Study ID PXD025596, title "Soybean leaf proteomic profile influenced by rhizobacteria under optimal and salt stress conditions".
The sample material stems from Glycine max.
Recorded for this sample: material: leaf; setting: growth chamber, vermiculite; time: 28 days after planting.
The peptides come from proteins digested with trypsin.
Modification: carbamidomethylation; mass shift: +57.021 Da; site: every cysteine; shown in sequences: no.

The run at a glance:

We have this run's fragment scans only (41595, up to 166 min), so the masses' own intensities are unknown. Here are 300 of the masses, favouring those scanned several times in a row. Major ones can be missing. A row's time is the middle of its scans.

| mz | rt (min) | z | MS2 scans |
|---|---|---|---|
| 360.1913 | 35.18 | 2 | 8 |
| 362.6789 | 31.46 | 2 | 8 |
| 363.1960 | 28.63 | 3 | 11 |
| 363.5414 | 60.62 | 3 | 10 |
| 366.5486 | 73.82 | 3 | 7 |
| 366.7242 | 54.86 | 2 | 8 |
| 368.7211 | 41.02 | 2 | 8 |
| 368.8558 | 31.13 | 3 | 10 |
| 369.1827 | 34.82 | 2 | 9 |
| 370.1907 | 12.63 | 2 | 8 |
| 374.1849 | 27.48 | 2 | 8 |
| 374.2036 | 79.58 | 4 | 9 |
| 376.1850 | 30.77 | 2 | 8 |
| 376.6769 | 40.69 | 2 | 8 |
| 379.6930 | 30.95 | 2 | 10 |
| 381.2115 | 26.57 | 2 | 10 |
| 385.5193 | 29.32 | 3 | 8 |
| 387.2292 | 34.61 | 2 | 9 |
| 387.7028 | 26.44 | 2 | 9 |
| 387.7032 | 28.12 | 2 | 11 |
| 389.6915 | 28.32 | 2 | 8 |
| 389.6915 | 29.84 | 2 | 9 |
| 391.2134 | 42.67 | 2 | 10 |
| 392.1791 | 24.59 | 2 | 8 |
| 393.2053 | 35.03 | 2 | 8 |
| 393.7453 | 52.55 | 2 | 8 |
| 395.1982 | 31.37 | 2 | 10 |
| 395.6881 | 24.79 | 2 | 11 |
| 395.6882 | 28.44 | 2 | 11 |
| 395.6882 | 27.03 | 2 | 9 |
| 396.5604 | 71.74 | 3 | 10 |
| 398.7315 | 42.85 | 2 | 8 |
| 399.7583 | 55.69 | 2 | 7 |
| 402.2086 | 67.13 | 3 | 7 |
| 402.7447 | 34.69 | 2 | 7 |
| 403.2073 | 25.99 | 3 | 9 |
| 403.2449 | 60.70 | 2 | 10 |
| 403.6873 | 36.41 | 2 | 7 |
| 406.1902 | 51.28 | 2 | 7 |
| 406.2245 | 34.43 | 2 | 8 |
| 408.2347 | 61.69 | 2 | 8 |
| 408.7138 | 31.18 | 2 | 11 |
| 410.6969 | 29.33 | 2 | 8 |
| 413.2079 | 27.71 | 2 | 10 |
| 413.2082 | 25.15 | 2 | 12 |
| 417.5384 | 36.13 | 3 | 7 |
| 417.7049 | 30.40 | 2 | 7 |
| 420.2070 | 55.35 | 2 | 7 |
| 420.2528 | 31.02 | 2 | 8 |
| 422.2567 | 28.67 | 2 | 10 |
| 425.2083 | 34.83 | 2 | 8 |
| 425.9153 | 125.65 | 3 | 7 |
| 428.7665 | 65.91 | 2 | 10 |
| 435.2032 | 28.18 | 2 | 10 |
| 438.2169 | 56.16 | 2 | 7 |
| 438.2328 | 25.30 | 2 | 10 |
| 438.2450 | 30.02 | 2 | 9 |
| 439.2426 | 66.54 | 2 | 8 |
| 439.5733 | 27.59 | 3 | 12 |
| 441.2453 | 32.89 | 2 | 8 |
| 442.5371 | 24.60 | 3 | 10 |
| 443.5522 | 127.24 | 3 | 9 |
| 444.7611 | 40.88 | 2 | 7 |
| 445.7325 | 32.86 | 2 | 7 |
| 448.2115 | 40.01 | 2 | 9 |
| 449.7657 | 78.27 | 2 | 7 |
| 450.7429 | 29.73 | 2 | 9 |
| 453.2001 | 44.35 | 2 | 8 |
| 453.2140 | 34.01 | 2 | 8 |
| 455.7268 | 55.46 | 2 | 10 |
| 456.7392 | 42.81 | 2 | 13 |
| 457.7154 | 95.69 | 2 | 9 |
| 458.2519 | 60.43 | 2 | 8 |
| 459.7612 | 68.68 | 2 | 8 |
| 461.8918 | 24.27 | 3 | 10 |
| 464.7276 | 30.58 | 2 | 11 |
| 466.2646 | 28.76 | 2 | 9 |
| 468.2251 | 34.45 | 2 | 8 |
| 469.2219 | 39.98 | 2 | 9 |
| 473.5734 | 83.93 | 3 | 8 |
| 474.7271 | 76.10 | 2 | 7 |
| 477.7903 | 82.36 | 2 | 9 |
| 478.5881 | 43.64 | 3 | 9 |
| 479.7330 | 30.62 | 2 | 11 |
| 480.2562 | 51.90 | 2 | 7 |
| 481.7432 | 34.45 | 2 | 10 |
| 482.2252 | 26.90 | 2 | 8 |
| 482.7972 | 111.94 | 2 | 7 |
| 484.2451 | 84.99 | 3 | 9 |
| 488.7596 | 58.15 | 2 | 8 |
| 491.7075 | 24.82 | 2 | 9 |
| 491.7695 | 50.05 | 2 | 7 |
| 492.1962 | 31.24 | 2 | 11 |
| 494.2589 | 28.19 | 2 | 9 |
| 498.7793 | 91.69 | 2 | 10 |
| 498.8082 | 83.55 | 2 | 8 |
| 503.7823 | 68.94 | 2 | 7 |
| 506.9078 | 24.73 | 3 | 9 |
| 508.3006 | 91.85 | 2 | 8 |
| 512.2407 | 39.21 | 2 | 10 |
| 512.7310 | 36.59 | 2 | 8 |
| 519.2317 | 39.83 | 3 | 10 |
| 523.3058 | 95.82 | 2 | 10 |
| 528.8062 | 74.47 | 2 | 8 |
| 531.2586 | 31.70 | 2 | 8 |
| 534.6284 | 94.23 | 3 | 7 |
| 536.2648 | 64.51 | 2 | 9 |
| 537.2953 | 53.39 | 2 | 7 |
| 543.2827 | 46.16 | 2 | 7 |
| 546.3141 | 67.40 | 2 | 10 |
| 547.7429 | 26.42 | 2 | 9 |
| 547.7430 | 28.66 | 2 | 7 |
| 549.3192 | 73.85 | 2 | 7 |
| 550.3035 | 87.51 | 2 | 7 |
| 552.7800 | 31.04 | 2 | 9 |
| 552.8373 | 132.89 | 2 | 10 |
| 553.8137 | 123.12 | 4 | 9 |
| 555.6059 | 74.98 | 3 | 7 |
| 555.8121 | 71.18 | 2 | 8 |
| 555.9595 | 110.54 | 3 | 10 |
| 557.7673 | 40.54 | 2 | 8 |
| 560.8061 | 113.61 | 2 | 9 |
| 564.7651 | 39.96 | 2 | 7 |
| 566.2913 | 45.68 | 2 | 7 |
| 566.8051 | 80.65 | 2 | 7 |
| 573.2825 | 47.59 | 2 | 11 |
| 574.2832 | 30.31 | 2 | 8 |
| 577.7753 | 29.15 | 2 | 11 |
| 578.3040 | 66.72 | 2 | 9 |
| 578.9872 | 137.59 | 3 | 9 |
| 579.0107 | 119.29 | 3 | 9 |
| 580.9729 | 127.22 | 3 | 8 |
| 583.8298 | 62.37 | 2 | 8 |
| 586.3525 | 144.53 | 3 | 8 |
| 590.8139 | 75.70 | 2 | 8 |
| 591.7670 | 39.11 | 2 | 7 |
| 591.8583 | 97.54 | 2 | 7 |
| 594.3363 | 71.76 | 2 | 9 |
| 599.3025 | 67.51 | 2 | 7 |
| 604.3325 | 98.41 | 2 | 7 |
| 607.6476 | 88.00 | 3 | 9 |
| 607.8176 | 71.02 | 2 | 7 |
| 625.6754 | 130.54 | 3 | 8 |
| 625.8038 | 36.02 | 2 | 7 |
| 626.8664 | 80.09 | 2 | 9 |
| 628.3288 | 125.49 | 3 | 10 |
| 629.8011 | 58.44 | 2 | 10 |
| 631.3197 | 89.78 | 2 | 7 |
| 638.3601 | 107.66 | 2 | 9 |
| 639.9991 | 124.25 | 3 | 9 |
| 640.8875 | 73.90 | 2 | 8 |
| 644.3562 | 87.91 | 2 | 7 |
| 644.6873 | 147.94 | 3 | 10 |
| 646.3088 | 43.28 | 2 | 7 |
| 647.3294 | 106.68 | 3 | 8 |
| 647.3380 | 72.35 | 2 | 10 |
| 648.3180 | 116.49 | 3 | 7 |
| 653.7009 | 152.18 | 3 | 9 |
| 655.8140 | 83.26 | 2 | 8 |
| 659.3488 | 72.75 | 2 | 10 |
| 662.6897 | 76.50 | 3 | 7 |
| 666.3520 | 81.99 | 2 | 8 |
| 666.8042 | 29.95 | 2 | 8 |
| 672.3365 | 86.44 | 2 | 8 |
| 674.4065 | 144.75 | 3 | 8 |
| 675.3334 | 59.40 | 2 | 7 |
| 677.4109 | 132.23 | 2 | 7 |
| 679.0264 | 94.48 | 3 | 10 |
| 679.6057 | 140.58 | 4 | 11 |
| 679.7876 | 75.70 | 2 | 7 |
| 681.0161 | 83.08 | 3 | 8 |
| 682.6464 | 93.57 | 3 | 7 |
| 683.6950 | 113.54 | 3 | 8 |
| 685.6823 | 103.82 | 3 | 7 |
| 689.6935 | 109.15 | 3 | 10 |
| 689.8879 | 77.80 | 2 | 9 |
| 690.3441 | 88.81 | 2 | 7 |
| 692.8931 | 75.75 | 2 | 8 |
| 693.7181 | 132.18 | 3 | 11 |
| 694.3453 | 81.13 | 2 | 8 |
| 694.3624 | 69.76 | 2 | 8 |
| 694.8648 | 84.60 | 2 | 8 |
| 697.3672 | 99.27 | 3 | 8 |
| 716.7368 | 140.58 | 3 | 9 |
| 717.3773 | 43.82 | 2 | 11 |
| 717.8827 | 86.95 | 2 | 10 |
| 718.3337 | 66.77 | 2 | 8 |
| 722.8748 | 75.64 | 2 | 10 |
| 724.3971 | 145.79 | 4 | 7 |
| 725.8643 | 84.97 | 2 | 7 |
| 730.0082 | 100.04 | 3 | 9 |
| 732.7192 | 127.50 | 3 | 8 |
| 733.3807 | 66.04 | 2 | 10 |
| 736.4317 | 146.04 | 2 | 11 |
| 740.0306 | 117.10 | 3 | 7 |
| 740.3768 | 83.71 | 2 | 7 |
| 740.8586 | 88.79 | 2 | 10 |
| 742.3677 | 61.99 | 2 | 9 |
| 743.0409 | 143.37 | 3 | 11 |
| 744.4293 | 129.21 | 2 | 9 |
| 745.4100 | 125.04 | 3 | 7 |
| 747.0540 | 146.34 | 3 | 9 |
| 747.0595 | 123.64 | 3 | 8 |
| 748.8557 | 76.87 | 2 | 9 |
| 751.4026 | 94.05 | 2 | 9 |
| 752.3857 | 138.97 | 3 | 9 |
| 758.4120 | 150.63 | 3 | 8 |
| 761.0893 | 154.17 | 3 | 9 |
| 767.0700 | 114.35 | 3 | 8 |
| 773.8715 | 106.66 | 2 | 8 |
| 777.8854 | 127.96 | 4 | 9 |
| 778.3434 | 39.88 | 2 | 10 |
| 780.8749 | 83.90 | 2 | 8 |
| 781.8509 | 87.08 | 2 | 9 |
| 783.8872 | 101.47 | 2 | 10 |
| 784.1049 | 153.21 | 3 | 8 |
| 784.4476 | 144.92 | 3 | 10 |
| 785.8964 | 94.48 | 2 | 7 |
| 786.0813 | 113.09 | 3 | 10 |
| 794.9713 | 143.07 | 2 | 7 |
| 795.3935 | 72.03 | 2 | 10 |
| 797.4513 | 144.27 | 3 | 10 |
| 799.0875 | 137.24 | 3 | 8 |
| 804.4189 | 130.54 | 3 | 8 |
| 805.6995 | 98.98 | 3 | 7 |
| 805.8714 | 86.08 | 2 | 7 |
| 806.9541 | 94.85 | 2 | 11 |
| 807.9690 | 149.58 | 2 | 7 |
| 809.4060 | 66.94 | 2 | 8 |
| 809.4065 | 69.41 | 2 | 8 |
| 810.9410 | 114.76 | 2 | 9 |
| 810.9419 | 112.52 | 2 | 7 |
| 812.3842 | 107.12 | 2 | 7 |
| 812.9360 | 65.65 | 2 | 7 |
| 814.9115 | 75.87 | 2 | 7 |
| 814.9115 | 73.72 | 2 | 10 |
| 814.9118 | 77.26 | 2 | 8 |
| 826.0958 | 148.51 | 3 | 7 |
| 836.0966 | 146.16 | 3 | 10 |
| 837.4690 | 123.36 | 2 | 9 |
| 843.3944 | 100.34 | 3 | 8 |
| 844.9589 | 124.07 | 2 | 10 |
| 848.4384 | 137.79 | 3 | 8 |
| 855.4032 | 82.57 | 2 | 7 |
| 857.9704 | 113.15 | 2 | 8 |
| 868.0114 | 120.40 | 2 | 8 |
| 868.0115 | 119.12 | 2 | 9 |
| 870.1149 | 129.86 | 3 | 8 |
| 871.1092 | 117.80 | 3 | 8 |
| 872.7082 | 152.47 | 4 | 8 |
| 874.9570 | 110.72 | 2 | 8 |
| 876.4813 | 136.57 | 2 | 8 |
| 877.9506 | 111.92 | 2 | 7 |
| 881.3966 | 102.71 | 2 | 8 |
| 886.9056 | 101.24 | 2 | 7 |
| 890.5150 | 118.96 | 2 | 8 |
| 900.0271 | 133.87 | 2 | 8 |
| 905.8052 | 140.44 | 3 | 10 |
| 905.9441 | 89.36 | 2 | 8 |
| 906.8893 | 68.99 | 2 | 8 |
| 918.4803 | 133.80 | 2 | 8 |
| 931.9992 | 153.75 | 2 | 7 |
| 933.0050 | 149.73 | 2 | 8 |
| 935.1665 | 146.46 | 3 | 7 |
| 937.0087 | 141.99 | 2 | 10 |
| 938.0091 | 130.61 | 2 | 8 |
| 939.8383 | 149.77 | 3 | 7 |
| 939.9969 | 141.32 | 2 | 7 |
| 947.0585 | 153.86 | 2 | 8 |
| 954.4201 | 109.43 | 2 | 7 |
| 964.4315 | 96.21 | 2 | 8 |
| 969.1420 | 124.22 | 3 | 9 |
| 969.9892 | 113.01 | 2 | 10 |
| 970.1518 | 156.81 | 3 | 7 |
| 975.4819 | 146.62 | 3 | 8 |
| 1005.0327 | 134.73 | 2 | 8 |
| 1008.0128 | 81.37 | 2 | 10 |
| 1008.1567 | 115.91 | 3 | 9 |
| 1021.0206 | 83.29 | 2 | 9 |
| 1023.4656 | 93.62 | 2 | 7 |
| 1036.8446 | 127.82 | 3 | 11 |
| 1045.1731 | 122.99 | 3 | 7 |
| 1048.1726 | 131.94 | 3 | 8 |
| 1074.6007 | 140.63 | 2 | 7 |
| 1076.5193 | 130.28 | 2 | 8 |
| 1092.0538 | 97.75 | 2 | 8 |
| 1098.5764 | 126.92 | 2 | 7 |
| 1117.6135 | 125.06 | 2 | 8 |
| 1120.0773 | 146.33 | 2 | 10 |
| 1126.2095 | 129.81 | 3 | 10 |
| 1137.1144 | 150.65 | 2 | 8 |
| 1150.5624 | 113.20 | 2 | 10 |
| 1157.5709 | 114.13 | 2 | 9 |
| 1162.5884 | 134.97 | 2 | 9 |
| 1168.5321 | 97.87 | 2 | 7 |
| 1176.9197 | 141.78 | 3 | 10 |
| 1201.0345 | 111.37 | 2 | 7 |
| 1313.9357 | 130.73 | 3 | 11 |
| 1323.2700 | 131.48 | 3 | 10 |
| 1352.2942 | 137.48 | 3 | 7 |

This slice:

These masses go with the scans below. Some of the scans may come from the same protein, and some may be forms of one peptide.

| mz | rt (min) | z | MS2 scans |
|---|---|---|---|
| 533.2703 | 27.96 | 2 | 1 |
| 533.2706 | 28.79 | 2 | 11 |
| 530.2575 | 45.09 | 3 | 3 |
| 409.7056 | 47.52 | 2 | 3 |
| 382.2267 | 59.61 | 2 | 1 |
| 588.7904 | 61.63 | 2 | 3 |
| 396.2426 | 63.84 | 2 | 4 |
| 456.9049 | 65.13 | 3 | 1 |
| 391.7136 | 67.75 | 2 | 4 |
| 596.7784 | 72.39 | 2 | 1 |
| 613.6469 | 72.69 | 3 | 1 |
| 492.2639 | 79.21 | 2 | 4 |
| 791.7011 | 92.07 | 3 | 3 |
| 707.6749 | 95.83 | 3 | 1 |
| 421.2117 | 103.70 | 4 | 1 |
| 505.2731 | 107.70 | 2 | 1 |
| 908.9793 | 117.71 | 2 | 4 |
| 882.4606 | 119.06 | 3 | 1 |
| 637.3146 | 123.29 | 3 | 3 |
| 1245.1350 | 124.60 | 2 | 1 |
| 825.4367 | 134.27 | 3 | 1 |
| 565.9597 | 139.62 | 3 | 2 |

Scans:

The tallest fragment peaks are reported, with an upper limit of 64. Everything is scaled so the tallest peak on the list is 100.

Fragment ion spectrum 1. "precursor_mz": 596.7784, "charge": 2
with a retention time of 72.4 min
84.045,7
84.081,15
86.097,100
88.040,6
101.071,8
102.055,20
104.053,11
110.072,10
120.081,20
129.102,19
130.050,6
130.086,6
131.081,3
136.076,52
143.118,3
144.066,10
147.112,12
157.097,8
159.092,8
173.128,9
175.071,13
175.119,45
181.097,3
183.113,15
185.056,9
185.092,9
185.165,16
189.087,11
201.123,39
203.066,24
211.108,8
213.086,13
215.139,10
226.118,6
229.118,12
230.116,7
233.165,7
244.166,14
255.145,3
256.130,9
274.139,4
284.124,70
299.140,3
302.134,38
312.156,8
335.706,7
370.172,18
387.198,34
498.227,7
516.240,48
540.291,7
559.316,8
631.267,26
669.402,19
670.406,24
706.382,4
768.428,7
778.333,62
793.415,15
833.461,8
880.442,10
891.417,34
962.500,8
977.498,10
What each peak is: 84.045 (immonium E-H2O) | 86.097 (immonium L/I) | 88.040 (a1) | 102.055 (immonium E) | 120.081 (immonium F) | 175.071 (a2) | 175.119 (y1) | 185.056 (b2-H2O) | 185.092 (internal PD-CO) | 203.066 (b2) | 213.086 (internal PD) | 274.139 (a3) | 284.124 (b3-H2O) | 302.134 (b3) | 370.172 (y3-NH3) | 387.198 (y3) | 498.227 (y4-H2O) | 516.240 (y4) | 631.267 (y5) | 778.333 (y6) | 891.417 (y7)
Peptide candidates: {"DSVIFDEPDR": "very strong"}

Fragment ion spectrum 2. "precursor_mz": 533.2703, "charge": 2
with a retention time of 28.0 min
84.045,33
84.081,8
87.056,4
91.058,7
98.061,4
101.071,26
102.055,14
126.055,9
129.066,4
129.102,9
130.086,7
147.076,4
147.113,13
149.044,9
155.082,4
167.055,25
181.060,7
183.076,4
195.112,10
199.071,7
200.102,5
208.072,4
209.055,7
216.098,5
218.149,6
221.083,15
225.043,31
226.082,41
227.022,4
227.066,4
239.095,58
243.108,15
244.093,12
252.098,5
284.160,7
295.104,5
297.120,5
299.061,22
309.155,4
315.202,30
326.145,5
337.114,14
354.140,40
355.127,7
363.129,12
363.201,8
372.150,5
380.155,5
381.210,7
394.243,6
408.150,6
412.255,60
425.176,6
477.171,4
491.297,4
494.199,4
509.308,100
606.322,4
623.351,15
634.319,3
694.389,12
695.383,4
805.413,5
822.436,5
What each peak is: 84.045 (immonium E-H2O) | 84.081 (immonium K-NH3) | 87.056 (immonium N) | 101.071 (immonium Q) | 102.055 (a1) | 129.102 (y1-H2O) | 130.086 (y1-NH3) | 147.113 (y1) | 195.112 (internal PP) | 200.102 (internal QA) | 216.098 (a2) | 218.149 (y2) | 226.082 (b2-H2O) | 227.066 (b2-NH3) | 243.108 (internal NQ) | 244.093 (b2) | 309.155 (internal NPP) | 315.202 (y3) | 354.140 (b3-H2O) | 355.127 (b3-NH3) | 363.201 (internal PPPA) | 372.150 (b3) | 394.243 (y4-H2O) | 412.255 (y4) | 425.176 (b4-H2O) | 509.308 (y5) | 606.322 (y6-NH3) | 623.351 (y6) | 694.389 (y7) | 805.413 (y8-NH3)
Peptide candidates: {"ENQANPPPAK": "very strong"}

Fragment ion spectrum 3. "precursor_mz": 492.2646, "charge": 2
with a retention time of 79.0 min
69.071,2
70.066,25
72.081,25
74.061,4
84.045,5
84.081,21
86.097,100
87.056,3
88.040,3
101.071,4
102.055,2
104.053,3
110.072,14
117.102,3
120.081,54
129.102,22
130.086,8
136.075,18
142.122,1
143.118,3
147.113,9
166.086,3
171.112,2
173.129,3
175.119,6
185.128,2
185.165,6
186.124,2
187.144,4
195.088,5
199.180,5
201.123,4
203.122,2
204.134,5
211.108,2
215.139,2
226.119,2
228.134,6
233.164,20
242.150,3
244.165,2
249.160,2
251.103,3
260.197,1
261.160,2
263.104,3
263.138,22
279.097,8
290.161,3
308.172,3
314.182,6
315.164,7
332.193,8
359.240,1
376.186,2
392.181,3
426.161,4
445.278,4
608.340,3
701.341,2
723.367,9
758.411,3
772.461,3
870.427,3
What each peak is: 84.045 (immonium Q-NH3) | 84.081 (immonium K-NH3) | 86.097 (immonium L/I) | 88.040 (immonium D) | 101.071 (immonium Q) | 120.081 (immonium F) | 129.102 (y1-H2O) | 130.086 (y1-NH3) | 136.075 (immonium Y) | 147.113 (y1) | 186.124 (y2-H2O) | 204.134 (y2) | 233.164 (a2) | 242.150 (internal IQ) | 251.103 (internal DY-CO) | 261.160 (b2) | 263.104 (internal FD) | 279.097 (internal DY) | 314.182 (y3-H2O) | 315.164 (y3-NH3) | 332.193 (y3) | 376.186 (b3) | 392.181 (internal DYI) | 445.278 (y4) | 608.340 (y5) | 723.367 (y6) | 870.427 (y7)
Peptide candidates: {"LFDYIQGK": "very strong"}

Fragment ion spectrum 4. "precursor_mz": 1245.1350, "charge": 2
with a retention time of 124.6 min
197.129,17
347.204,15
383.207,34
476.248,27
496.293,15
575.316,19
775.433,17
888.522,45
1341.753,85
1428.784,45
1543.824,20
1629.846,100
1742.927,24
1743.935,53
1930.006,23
What each peak is: 197.129 (internal PV) | 347.204 (y3) | 383.207 (internal PVW) | 476.248 (y4) | 496.293 (internal PVWI) | 575.316 (y5) | 775.433 (y7) | 888.522 (y8) | 1341.753 (y12) | 1428.784 (y13) | 1629.846 (y15) | 1742.927 (y16)
Peptide candidates: {"YNSPVWISNSPIQDISLVEATR": "strong"}

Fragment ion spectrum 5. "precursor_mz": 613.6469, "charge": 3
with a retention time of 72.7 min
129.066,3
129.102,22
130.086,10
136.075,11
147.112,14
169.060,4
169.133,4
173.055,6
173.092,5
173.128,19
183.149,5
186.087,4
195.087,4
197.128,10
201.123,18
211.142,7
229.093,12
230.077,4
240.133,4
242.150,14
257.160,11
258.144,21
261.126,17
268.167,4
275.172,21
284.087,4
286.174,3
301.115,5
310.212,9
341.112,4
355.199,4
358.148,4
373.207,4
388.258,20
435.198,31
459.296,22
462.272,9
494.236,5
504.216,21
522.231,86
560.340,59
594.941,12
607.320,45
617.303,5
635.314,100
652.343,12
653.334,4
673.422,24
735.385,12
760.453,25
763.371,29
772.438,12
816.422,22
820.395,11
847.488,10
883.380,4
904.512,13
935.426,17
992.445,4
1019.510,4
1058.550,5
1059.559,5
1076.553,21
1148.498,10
What each peak is: 129.102 (y1-H2O) | 130.086 (y1-NH3) | 136.075 (immonium Y) | 147.112 (y1) | 173.055 (internal GD) | 173.092 (internal TA) | 173.128 (internal SI-CO) | 186.087 (internal QG) | 201.123 (internal SI) | 230.077 (internal GDG) | 242.150 (internal IQ) | 257.160 (y2-H2O) | 258.144 (y2-NH3) | 268.167 (internal ITA-H2O) | 275.172 (y2) | 286.174 (internal ITA) | 301.115 (internal QGD) | 373.207 (internal SITA) | 388.258 (y3) | 435.198 (b3) | 459.296 (y4) | 494.236 (a4) | 504.216 (b4-H2O) | 522.231 (b4) | 560.340 (y5) | 607.320 (a5) | 617.303 (b5-H2O) | 635.314 (b5) | 673.422 (y6) | 760.453 (y7) | 763.371 (b6) | 820.395 (b7) | 847.488 (y8) | 904.512 (y9) | 935.426 (b8) | 992.445 (b9) | 1058.550 (y11-H2O) | 1059.559 (y11-H2O isotope) | 1076.553 (y11) | 1148.498 (b11-H2O)
Peptide candidates: {"RYDSIQGDGSSITALQK": "very strong"}

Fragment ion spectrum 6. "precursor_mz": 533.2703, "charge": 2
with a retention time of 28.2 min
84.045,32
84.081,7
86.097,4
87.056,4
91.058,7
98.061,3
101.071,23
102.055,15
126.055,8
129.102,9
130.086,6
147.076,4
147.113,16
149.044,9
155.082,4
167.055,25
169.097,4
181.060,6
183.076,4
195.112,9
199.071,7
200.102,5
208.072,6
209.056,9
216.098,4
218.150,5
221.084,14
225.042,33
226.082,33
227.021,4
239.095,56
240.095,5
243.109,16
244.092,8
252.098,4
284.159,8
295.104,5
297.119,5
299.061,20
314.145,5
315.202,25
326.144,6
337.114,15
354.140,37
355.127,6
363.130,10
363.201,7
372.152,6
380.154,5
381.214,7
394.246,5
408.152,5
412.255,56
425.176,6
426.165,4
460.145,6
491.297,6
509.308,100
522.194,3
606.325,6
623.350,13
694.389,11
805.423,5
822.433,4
The same precursor as scan 2 and at about the same time. The peaks in common include that scan's b3, y1, y2, y3, y4, y5, y6 and y7.
What each peak is: 84.045 (immonium E-H2O) | 84.081 (immonium K-NH3) | 87.056 (immonium N) | 101.071 (immonium Q) | 102.055 (a1) | 129.102 (y1-H2O) | 130.086 (y1-NH3) | 147.113 (y1) | 169.097 (internal PA) | 195.112 (internal PP) | 200.102 (internal QA) | 216.098 (a2) | 218.150 (y2) | 226.082 (b2-H2O) | 243.109 (internal NQ) | 244.092 (b2) | 314.145 (internal NQA) | 315.202 (y3) | 354.140 (b3-H2O) | 355.127 (b3-NH3) | 363.201 (internal PPPA) | 372.152 (b3) | 394.246 (y4-H2O) | 412.255 (y4) | 425.176 (b4-H2O) | 426.165 (b4-NH3) | 509.308 (y5) | 606.325 (y6-NH3) | 623.350 (y6) | 694.389 (y7) | 805.423 (y8-NH3)
Peptide candidates: {"ENQANPPPAK": "very strong"}

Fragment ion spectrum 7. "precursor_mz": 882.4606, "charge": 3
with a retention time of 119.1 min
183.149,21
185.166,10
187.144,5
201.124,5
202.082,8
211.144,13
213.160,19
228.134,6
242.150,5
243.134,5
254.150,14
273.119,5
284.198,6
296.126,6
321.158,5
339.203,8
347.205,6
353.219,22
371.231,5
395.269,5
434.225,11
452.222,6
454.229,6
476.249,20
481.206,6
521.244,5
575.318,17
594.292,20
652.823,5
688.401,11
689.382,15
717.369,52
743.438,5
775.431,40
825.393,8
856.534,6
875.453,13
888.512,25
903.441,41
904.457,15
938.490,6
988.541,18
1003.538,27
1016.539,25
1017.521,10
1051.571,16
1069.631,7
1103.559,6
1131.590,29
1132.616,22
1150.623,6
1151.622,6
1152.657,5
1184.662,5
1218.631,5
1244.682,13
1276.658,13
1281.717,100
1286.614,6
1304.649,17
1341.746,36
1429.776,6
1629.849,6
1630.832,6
Against scan 4, the neutral mass is about 156.10 Da heavier. The peaks in common include that scan's y3, y4, y5, y7, y8, y12 and y15.
What each peak is: 183.149 (internal PI-CO) | 201.124 (internal IS) | 202.082 (internal NS) | 211.144 (internal PI) | 242.150 (internal IQ) | 339.203 (internal PIQ) | 347.205 (y3) | 452.222 (b7++) | 454.229 (internal PIQD) | 476.249 (y4) | 521.244 (b4) | 575.318 (y5) | 652.823 (b11++) | 688.401 (y6) | 717.369 (b6) | 775.431 (y7) | 875.453 (a7) | 888.512 (y8) | 903.441 (b7) | 988.541 (a8) | 1003.538 (y9) | 1016.539 (b8) | 1103.559 (b9) | 1131.590 (y10) | 1244.682 (y11) | 1286.614 (b11-H2O) | 1304.649 (b11) | 1341.746 (y12) | 1629.849 (y15)
Peptide candidates: {"RYNSPVWISNSPIQDISLVEATR": "very strong"}
Apparently also in the isolation window: LVASLPDGGVLLLENVR, charge 2, m/z 883.01; its peaks: 213.160 (b2) | 284.198 (b3) | 371.231 (b4) | 743.438 (y6) | 1069.631 (y10) | 1184.662 (y11) | 1281.717 (y12)

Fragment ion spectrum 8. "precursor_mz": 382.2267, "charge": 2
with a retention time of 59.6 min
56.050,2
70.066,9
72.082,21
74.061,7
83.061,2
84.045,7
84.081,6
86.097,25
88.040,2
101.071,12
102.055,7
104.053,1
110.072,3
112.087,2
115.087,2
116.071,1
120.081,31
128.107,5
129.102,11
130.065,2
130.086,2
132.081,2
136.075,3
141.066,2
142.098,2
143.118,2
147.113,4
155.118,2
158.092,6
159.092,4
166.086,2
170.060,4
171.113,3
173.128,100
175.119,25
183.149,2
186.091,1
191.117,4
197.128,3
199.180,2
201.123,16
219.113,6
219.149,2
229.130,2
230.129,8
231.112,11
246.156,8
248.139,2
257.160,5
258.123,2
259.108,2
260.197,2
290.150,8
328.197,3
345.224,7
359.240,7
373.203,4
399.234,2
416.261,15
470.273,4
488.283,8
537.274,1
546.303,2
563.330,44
What each peak is: 72.082 (immonium V) | 74.061 (a1) | 112.087 (immonium R-NH3) | 120.081 (immonium F) | 143.118 (internal AV-CO) | 158.092 (y1-NH3) | 171.113 (internal AV) | 173.128 (a2) | 175.119 (y1) | 191.117 (internal FA-CO) | 201.123 (b2) | 219.113 (internal FA) | 257.160 (y2-NH3) | 290.150 (internal FAA) | 328.197 (y3-NH3) | 345.224 (y3) | 399.234 (y4-NH3) | 416.261 (y4) | 546.303 (y5-NH3) | 563.330 (y5)
Peptide candidates: {"TVFAAVR": "strong"}

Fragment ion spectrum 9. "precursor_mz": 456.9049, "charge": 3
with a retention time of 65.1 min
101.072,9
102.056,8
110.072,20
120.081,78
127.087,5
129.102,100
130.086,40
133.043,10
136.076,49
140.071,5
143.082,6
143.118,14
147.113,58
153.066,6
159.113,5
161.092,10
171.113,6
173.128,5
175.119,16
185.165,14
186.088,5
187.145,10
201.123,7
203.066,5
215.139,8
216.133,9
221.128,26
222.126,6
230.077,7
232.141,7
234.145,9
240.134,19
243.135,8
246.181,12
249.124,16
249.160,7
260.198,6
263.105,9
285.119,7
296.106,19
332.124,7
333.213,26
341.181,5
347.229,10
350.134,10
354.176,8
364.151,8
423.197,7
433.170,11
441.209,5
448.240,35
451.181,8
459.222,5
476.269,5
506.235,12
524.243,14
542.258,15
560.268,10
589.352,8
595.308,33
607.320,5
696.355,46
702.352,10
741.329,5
What each peak is: 102.056 (a1) | 120.081 (immonium F) | 129.102 (y1-H2O) | 130.086 (y1-NH3) | 147.113 (y1) | 187.145 (internal TL-CO) | 203.066 (internal DS) | 215.139 (internal TL) | 221.128 (internal TF-CO) | 240.134 (b2-H2O) | 246.181 (y2) | 249.124 (internal TF) | 263.105 (internal FD) | 332.124 (internal FDS-H2O) | 333.213 (y3) | 350.134 (internal FDS) | 354.176 (b4-H2O) | 364.151 (internal TFD) | 441.209 (b5-H2O) | 448.240 (y4) | 451.181 (internal TFDS) | 459.222 (b5) | 542.258 (b6-H2O) | 560.268 (b6) | 595.308 (y5) | 696.355 (y6)
Peptide candidates: {"EKGGSTLTFDSVK": "very strong"}

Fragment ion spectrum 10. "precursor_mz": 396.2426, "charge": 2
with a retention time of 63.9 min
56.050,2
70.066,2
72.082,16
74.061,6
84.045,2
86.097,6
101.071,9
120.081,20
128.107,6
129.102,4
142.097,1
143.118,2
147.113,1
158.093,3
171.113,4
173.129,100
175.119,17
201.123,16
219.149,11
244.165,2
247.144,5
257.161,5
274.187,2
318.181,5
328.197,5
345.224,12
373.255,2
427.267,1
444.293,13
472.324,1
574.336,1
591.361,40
What each peak is: 72.082 (immonium V) | 74.061 (a1) | 120.081 (immonium F) | 143.118 (internal VA-CO) | 158.093 (y1-NH3) | 171.113 (internal VA) | 173.129 (a2) | 175.119 (y1) | 201.123 (b2) | 219.149 (internal VF-CO) | 247.144 (internal VF) | 257.161 (y2-NH3) | 274.187 (y2) | 318.181 (internal FVA) | 328.197 (y3-NH3) | 345.224 (y3) | 427.267 (y4-NH3) | 444.293 (y4) | 574.336 (y5-NH3) | 591.361 (y5)
Peptide candidates: {"TVFVAVR": "very strong"}

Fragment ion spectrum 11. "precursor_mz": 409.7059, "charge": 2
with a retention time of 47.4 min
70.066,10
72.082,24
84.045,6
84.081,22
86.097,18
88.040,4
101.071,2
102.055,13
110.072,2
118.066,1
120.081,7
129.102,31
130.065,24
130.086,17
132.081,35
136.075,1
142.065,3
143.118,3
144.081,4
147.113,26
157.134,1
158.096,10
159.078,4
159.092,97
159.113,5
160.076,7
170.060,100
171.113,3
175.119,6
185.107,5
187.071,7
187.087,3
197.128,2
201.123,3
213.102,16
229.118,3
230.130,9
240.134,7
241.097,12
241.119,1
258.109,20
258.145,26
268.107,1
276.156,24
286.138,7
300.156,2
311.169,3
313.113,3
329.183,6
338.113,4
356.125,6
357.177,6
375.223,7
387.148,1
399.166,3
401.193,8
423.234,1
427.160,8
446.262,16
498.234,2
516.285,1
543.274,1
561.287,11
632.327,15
What each peak is: 72.082 (immonium V) | 84.045 (immonium E-H2O) | 84.081 (immonium K-NH3) | 88.040 (immonium D) | 102.055 (immonium E) | 129.102 (y1-H2O) | 130.086 (y1-NH3) | 147.113 (y1) | 159.092 (immonium W) | 230.130 (a2) | 258.109 (internal ADA) | 258.145 (y2-H2O) | 276.156 (y2) | 286.138 (internal DAV) | 300.156 (internal AVE) | 357.177 (internal ADAV) | 375.223 (y3) | 401.193 (prec-NH3++) | 446.262 (y4) | 543.274 (y5-H2O) | 561.287 (y5) | 632.327 (y6)
Peptide candidates: {"WADAVEK": "very strong"}

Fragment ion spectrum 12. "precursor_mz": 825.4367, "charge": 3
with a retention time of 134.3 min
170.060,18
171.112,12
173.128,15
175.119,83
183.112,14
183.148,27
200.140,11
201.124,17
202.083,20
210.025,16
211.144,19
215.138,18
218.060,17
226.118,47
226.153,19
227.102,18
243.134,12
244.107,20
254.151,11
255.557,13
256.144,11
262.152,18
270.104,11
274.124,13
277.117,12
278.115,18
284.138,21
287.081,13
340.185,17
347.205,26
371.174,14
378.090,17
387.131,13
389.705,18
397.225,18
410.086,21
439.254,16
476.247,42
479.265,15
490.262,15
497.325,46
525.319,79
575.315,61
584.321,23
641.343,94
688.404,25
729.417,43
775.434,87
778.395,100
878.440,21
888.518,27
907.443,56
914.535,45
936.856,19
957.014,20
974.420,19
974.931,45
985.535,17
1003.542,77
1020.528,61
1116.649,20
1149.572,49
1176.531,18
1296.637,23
What each peak is: 175.119 (y1) | 278.115 (b2) | 347.205 (y3) | 439.254 (internal PILD) | 476.247 (y4) | 575.315 (y5) | 688.404 (y6) | 775.434 (y7) | 888.518 (y8) | 985.535 (y9-H2O) | 1003.542 (y9)
Peptide candidates: {"YNSPVWISNSPILDISLVEATR": "strong"}

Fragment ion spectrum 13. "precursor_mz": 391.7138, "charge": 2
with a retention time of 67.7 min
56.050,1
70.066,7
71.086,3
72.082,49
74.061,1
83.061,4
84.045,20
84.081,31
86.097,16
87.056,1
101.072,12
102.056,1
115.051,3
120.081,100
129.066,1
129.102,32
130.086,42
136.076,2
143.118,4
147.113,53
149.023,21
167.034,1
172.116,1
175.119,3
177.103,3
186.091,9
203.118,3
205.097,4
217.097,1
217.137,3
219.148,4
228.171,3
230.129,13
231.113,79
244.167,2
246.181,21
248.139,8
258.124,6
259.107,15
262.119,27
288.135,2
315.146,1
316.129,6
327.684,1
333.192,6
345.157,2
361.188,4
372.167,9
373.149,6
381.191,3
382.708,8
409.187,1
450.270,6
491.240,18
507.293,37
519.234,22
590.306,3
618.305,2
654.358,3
What each peak is: 72.082 (immonium V) | 84.045 (immonium Q-NH3) | 84.081 (immonium K-NH3) | 87.056 (internal GG-CO) | 101.072 (a1) | 115.051 (internal GG) | 120.081 (immonium F) | 129.102 (y1-H2O) | 130.086 (y1-NH3) | 147.113 (y1) | 177.103 (internal FG-CO) | 205.097 (internal FG) | 228.171 (y2-H2O) | 246.181 (y2) | 248.139 (a2) | 258.124 (b2-H2O) | 259.107 (b2-NH3) | 262.119 (internal FGG) | 315.146 (b3-H2O) | 316.129 (b3-NH3) | 327.684 (y6++) | 361.188 (internal GGFV) | 372.167 (b4-H2O) | 373.149 (b4-NH3) | 382.708 (prec-H2O++) | 409.187 (internal FGGF) | 450.270 (y4) | 507.293 (y5) | 519.234 (b5-H2O) | 618.305 (b6-H2O) | 654.358 (y6)
Peptide candidates: {"QFGGFVK": "strong"}

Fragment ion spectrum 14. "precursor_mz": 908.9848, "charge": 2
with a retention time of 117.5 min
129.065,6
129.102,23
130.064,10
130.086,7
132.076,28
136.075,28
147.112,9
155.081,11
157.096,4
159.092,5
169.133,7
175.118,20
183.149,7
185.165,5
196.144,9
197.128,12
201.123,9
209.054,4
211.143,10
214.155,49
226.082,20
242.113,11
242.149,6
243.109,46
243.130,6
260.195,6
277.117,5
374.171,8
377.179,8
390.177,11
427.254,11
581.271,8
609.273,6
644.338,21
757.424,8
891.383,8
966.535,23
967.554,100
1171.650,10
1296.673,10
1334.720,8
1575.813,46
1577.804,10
What each peak is: 136.075 (immonium Y) | 155.081 (internal PG) | 175.118 (y1) | 183.149 (internal IP-CO) | 201.123 (internal IS) | 211.143 (internal IP) | 214.155 (a2) | 242.113 (internal PGS) | 242.149 (b2) | 377.179 (y3) | 644.338 (y6) | 757.424 (y7) | 967.554 (y9) | 1171.650 (y11) | 1334.720 (y12) | 1575.813 (y15)
Peptide candidates: {"QIPGSYGFPLLGPISDR": "very strong"}

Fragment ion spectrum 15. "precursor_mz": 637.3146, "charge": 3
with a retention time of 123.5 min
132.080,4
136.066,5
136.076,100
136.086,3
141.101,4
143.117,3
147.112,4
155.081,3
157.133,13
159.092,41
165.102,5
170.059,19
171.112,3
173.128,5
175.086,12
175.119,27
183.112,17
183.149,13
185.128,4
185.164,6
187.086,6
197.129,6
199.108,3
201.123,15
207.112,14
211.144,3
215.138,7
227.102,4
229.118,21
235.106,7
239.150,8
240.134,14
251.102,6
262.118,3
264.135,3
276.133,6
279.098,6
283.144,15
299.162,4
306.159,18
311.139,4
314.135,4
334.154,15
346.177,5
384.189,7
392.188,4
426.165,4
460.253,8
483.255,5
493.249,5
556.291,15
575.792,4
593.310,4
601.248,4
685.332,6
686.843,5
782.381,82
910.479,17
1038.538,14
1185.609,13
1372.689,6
What each peak is: 136.076 (immonium Y) | 159.092 (immonium W) | 175.119 (y1) | 199.108 (internal PE-CO) | 201.123 (a2) | 207.112 (internal SF-CO) | 227.102 (internal PE) | 229.118 (b2) | 235.106 (internal SF) | 251.102 (internal DY-CO) | 276.133 (internal FQ) | 279.098 (internal DY) | 283.144 (internal YF-CO) | 306.159 (internal FW-CO) | 311.139 (internal YF) | 314.135 (internal PES) | 334.154 (internal FW) | 392.188 (b3) | 426.165 (internal DYF) | 483.255 (internal QKPE) | 556.291 (y4) | 593.310 (y9++) | 685.332 (y5) | 782.381 (y6) | 910.479 (y7) | 1038.538 (y8) | 1185.609 (y9)
Peptide candidates: {"LDYFWFQKPESFFR": "very strong"}

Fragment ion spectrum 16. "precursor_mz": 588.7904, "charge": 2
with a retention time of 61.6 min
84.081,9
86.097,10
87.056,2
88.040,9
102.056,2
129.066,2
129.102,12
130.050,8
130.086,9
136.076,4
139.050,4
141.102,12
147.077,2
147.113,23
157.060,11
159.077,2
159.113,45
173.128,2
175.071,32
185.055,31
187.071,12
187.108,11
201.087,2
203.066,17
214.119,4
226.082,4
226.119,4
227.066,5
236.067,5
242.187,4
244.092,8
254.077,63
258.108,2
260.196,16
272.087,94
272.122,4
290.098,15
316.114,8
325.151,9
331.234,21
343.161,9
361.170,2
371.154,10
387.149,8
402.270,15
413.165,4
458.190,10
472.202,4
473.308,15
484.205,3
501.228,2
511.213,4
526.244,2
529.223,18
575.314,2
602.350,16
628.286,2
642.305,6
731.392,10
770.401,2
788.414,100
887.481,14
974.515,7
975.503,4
What each peak is: 84.081 (immonium K-NH3) | 86.097 (immonium L/I) | 88.040 (a1) | 102.056 (immonium E) | 129.102 (y1-H2O) | 130.086 (y1-NH3) | 147.113 (y1) | 159.077 (internal GE-CO) | 159.113 (internal SV-CO) | 175.071 (a2) | 185.055 (b2-H2O) | 187.071 (internal GE) | 187.108 (internal SV) | 201.087 (internal EA) | 203.066 (b2) | 214.119 (internal AAA) | 242.187 (y2-H2O) | 260.196 (y2) | 272.087 (b3-H2O) | 272.122 (internal EAA) | 290.098 (b3) | 316.114 (internal GEE) | 331.234 (y3) | 343.161 (internal EAAA) | 371.154 (b4-H2O) | 387.149 (internal GEEA) | 402.270 (y4) | 473.308 (y5) | 602.350 (y6) | 731.392 (y7) | 770.401 (y8-H2O) | 788.414 (y8) | 887.481 (y9) | 974.515 (y10)
Peptide candidates: {"DSSVGEEAAALK": "very strong"}

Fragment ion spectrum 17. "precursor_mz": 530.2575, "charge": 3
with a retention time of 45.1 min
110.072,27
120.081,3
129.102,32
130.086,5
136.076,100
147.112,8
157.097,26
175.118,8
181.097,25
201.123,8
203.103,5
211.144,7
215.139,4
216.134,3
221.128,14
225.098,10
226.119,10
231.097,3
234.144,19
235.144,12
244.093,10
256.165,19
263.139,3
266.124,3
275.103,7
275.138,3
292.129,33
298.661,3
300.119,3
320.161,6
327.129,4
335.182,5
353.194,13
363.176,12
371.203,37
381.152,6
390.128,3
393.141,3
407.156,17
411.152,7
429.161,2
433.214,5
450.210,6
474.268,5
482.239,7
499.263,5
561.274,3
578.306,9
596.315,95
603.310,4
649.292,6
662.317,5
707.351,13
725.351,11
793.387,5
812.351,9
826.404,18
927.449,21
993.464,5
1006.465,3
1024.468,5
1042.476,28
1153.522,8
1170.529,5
What each peak is: 110.072 (immonium H) | 129.102 (a2) | 130.086 (y1-NH3) | 136.076 (immonium Y) | 147.112 (y1) | 157.097 (b2) | 203.103 (internal TT) | 216.134 (y2-H2O) | 225.098 (internal HS) | 226.119 (internal PQ) | 231.097 (internal TE) | 234.144 (y2) | 235.144 (internal VY-CO) | 244.093 (internal QD) | 256.165 (b3) | 263.139 (internal VY) | 266.124 (internal QH) | 292.129 (internal YQ) | 298.661 (y5++) | 320.161 (internal GVY) | 353.194 (y3-H2O) | 363.176 (internal PQH) | 371.203 (y3) | 407.156 (internal YQD) | 450.210 (internal PQHS) | 482.239 (y4-NH3) | 499.263 (y4) | 578.306 (y5-H2O) | 596.315 (y5) | 662.317 (b6) | 707.351 (y6-H2O) | 725.351 (y6) | 826.404 (y7) | 927.449 (y8) | 1024.468 (y9-H2O) | 1042.476 (y9) | 1170.529 (y10)
Peptide candidates: {"VGVYQDTTEPQHSK": "very strong"}

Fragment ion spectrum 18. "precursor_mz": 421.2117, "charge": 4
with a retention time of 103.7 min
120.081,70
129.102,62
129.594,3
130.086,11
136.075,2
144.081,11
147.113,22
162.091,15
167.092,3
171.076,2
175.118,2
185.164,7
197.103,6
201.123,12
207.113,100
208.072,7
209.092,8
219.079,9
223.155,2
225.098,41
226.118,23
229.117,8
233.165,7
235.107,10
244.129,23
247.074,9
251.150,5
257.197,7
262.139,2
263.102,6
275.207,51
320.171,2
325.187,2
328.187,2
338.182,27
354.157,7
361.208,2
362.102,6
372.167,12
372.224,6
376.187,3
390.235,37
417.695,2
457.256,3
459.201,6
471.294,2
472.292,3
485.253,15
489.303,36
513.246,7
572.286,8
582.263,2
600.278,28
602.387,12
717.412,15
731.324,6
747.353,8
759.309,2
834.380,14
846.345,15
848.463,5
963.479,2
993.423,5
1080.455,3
What each peak is: 120.081 (immonium F) | 129.102 (y1-H2O) | 129.594 (y2-NH3++) | 130.086 (y1-NH3) | 147.113 (y1) | 197.103 (internal SH-CO) | 201.123 (internal DL-CO) | 207.113 (a2) | 219.079 (internal DM-CO) | 223.155 (internal HL-CO) | 225.098 (internal SH) | 229.117 (internal DL) | 235.107 (b2) | 244.129 (internal DK) | 247.074 (internal DM) | 251.150 (internal HL) | 257.197 (y2-H2O) | 263.102 (internal FD) | 275.207 (y2) | 320.171 (internal SHL-H2O) | 328.187 (internal DLV) | 338.182 (internal SHL) | 354.157 (internal FSH-H2O) | 362.102 (internal DMD) | 372.167 (internal FSH) | 372.224 (y3-H2O) | 376.187 (internal LFD) | 390.235 (y3) | 417.695 (b7++) | 459.201 (b4) | 471.294 (y4-H2O) | 485.253 (internal FSHL) | 489.303 (y4) | 513.246 (internal HLFD) | 572.286 (b5) | 602.387 (y5) | 717.412 (y6) | 834.380 (b7) | 848.463 (y7) | 963.479 (y8) | 1080.455 (b9)
Peptide candidates: {"SFSHLFDMDLVDKK": "very strong"}

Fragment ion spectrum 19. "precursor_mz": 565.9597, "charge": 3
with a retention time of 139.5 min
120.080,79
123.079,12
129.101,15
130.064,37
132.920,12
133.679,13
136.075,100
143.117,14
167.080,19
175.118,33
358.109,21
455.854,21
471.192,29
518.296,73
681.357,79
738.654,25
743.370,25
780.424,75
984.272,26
What each peak is: 136.075 (immonium Y) | 175.118 (y1) | 358.109 (b3-H2O) | 471.192 (b4-H2O) | 518.296 (y4) | 681.357 (y5) | 780.424 (y6)
Peptide candidates: {"EMDLIQSVVYETLR": "strong"}

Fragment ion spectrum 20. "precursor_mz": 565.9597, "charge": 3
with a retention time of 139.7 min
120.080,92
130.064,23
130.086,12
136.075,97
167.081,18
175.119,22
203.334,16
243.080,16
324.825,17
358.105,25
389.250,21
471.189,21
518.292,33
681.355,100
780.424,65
Same precursor as scan 19 and at about the same time. Shared peaks include scan 19's y1, y4, y5 and y6.
What each peak is: 136.075 (immonium Y) | 175.119 (y1) | 243.080 (b2-H2O) | 358.105 (b3-H2O) | 389.250 (y3) | 471.189 (b4-H2O) | 518.292 (y4) | 681.355 (y5) | 780.424 (y6)
Peptide candidates: {"EMDLIQSVVYETLR": "strong"}

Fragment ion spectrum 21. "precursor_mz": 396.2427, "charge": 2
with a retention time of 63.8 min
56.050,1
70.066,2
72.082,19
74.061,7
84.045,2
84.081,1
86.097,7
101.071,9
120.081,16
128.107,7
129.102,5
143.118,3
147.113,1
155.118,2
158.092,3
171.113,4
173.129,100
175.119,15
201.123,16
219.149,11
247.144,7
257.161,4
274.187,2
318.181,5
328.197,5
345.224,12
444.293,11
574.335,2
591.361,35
The same precursor as scan 10 and at about the same time. The peaks in common include scan 10's b2, y1, y2, y3, y4 and y5.
What each peak is: 72.082 (immonium V) | 74.061 (a1) | 120.081 (immonium F) | 143.118 (internal VA-CO) | 158.092 (y1-NH3) | 171.113 (internal VA) | 173.129 (a2) | 175.119 (y1) | 201.123 (b2) | 219.149 (internal VF-CO) | 247.144 (internal VF) | 257.161 (y2-NH3) | 274.187 (y2) | 318.181 (internal FVA) | 328.197 (y3-NH3) | 345.224 (y3) | 444.293 (y4) | 574.335 (y5-NH3) | 591.361 (y5)
Peptide candidates: {"TVFVAVR": "very strong"}

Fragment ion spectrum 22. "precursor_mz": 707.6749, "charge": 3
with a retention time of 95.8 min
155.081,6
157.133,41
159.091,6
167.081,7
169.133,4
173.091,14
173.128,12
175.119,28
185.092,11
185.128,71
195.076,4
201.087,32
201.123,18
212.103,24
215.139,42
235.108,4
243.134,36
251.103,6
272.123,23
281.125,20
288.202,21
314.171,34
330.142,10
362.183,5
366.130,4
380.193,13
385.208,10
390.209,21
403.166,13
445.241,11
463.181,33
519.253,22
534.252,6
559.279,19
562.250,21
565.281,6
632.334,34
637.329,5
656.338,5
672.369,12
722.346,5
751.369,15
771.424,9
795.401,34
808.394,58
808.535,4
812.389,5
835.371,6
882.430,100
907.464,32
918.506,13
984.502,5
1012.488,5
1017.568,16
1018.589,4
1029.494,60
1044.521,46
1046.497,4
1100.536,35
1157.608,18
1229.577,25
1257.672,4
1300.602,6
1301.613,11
What each peak is: 175.119 (y1) | 215.139 (a2) | 243.134 (b2) | 288.202 (y2) | 366.130 (internal SYD) | 403.166 (b3) | 463.181 (internal PSYD) | 562.250 (internal PSYDV) | 637.329 (y5) | 751.369 (y6) | 808.394 (y7) | 907.464 (y8) | 1044.521 (y9) | 1157.608 (y10)
Peptide candidates: {"IECPSYDVIHVGNGYEIR": "very strong"}
Apparently also in the isolation window: LAEAFSYLETNR, charge 2, m/z 707.35; its peaks: 185.128 (b2) | 314.171 (b3) | 385.208 (b4) | 390.209 (y3) | 519.253 (y4) | 632.334 (y5) | 795.401 (y6) | 882.430 (y7) | 1029.494 (y8) | 1100.536 (y9) | 1229.577 (y10)

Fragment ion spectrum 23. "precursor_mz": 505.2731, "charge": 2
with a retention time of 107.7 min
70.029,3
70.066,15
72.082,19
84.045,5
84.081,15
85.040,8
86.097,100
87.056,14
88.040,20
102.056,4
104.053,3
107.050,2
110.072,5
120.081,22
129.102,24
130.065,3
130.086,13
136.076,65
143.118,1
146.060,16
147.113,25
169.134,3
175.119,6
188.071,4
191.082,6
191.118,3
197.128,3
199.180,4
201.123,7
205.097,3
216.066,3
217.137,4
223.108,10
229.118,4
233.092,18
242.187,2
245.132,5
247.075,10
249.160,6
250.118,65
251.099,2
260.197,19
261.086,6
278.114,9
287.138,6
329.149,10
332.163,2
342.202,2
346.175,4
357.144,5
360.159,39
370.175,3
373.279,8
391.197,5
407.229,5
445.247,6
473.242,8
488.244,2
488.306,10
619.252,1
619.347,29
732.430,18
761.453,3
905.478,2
What each peak is: 84.081 (immonium K-NH3) | 86.097 (immonium L/I) | 87.056 (a1) | 88.040 (immonium D) | 104.053 (immonium M) | 129.102 (y1-H2O) | 130.086 (y1-NH3) | 136.076 (immonium Y) | 147.113 (y1) | 201.123 (internal DI-CO) | 217.137 (internal IM-CO) | 229.118 (internal DI) | 242.187 (y2-H2O) | 245.132 (internal IM) | 247.075 (internal MD) | 250.118 (a2) | 260.197 (y2) | 261.086 (b2-NH3) | 278.114 (b2) | 342.202 (internal DIL) | 360.159 (internal IMD) | 373.279 (y3) | 391.197 (b3) | 473.242 (internal IMDI) | 488.306 (y4) | 619.252 (b5-H2O) | 619.347 (y5) | 732.430 (y6)
Peptide candidates: {"NYIMDILK": "very strong"}

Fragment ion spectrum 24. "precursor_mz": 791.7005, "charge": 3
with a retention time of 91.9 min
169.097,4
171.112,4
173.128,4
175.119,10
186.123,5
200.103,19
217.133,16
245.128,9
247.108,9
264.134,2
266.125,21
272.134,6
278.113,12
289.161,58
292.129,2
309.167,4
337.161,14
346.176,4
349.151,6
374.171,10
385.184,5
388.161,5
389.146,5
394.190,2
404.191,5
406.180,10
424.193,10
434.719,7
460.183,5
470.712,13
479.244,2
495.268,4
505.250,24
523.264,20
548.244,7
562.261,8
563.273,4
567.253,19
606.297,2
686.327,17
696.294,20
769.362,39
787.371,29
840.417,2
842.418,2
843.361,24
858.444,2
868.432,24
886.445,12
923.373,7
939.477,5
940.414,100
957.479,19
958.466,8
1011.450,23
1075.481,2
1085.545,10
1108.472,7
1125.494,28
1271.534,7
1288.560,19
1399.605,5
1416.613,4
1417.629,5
What each peak is: 169.097 (internal AP) | 171.112 (internal VA) | 175.119 (y1) | 200.103 (internal AQ) | 217.133 (internal PF-CO) | 245.128 (internal PF) | 264.134 (internal QY-CO) | 266.125 (b3) | 272.134 (y2-NH3) | 278.113 (internal YN) | 289.161 (y2) | 292.129 (internal QY) | 309.167 (a4) | 337.161 (b4) | 349.151 (internal YNA) | 374.171 (internal PFE) | 385.184 (b8-H2O++) | 394.190 (b8++) | 404.191 (y3) | 406.180 (b5-H2O) | 424.193 (b5) | 434.719 (b9-H2O++) | 470.712 (y7++) | 479.244 (b10++) | 495.268 (a6) | 505.250 (b6-H2O) | 523.264 (b6) | 567.253 (y4) | 686.327 (b7) | 696.294 (y5) | 769.362 (b8-H2O) | 787.371 (b8) | 843.361 (y6) | 858.444 (a9) | 868.432 (b9-H2O) | 886.445 (b9) | 939.477 (b10-H2O) | 940.414 (y7) | 957.479 (b10) | 1011.450 (y8) | 1085.545 (b11) | 1108.472 (y9-NH3) | 1125.494 (y9) | 1271.534 (y10-NH3) | 1288.560 (y10) | 1399.605 (y11-NH3) | 1416.613 (y11)
Peptide candidates: {"AGHASVYTVAQYNAPFEYDNR": "very strong"}

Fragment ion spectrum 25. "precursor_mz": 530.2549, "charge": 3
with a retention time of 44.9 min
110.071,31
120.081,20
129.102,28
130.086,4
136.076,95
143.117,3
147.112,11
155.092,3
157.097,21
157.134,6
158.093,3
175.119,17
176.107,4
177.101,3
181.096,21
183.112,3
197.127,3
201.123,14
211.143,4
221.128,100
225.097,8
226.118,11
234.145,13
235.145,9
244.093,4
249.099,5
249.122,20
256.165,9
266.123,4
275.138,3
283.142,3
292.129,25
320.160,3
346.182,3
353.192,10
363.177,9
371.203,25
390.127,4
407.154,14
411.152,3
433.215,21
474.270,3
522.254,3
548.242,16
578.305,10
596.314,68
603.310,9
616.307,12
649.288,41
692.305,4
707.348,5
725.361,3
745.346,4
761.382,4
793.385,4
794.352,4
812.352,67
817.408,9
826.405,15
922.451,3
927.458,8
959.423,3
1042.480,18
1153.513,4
Same precursor as scan 17 and at about the same time. Shared peaks include that scan's y1, y2, y3, y5, y6, y7, y8 and y9.
What each peak is: 110.071 (immonium H) | 129.102 (a2) | 130.086 (y1-NH3) | 136.076 (immonium Y) | 147.112 (y1) | 157.097 (b2) | 177.101 (y3-H2O++) | 225.097 (internal HS) | 226.118 (internal PQ) | 234.145 (y2) | 244.093 (internal QD) | 256.165 (b3) | 266.123 (internal QH) | 292.129 (internal YQ) | 320.160 (internal GVY) | 353.192 (y3-H2O) | 363.177 (internal PQH) | 371.203 (y3) | 407.154 (internal YQD) | 578.305 (y5-H2O) | 596.314 (y5) | 707.348 (y6-H2O) | 725.361 (y6) | 745.346 (y13++) | 826.405 (y7) | 927.458 (y8) | 1042.480 (y9) | 1153.513 (y10-NH3)
Peptide candidates: {"VGVYQDTTEPQHSK": "strong"}

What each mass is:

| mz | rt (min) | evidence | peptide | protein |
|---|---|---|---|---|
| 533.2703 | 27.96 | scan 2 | ENQANPPPAK | Uncharacterized protein (I1JBN4) |
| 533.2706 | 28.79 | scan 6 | ENQANPPPAK | Uncharacterized protein (I1JBN4) |
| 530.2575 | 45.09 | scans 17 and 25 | VGVYQDTTEPQHSK | Uncharacterized protein (I1LU31) |
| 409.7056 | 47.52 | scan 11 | WADAVEK | Uncharacterized protein (I1JBN4) |
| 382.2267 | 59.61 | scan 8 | TVFAAVR | a variant or close relative of Uncharacterized protein (I1JBN4) |
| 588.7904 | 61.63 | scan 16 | DSSVGEEAAALK | Uncharacterized protein (I1JBN4) |
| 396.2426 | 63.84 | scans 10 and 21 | TVFVAVR | Uncharacterized protein (I1JBN4) |
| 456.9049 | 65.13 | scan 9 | EKGGSTLTFDSVK | Uncharacterized protein (I1LU31) |
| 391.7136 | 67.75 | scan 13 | QFGGFVK | Uncharacterized protein (I1JBN4) |
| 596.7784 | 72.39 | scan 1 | DSVIFDEPDR | Uncharacterized protein (I1LU31) |
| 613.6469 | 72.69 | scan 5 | RYDSIQGDGSSITALQK | Uncharacterized protein (I1LU31) |
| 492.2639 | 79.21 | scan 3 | LFDYIQGK | Uncharacterized protein (I1JBN4) |
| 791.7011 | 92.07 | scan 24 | AGHASVYTVAQYNAPFEYDNR | Uncharacterized protein (I1JBN4) |
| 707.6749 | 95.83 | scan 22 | IECPSYDVIHVGNGYEIR | Uncharacterized protein (I1JBN4) |
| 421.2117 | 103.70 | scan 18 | SFSHLFDMDLVDKK | Uncharacterized protein (I1LU31) |
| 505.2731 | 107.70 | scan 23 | NYIMDILK | Uncharacterized protein (I1LU31) |
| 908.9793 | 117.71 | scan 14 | QIPGSYGFPLLGPISDR | Uncharacterized protein (I1LU31) |
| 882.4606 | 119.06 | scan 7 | RYNSPVWISNSPIQDISLVEATR | Uncharacterized protein (I1JBN4) |
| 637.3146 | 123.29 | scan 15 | LDYFWFQKPESFFR | Uncharacterized protein (I1LU31) |
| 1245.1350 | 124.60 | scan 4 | YNSPVWISNSPIQDISLVEATR | Uncharacterized protein (I1JBN4) |
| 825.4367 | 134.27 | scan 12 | YNSPVWISNSPILDISLVEATR | a variant or close relative of Uncharacterized protein (I1JBN4) |
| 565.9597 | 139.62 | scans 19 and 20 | EMDLIQSVVYETLR | Uncharacterized protein (I1LU31) |

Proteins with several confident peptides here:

- Scans 1, 5, 9, 14, 15, 17, 18, 19, 20, 23 and 25: 9 peptides of Uncharacterized protein (LOC100784395, I1LU31). These scans cover residues 21-51, 88-101, 120-133, 136-143, 322-348, 391-400 and 456-472 of its 474 residues.
- Scans 2, 3, 4, 6, 7, 8, 10, 11, 12, 13, 16, 21, 22 and 24: 12 peptides of Uncharacterized protein (LOC100305993, I1JBN4) or of its close relatives.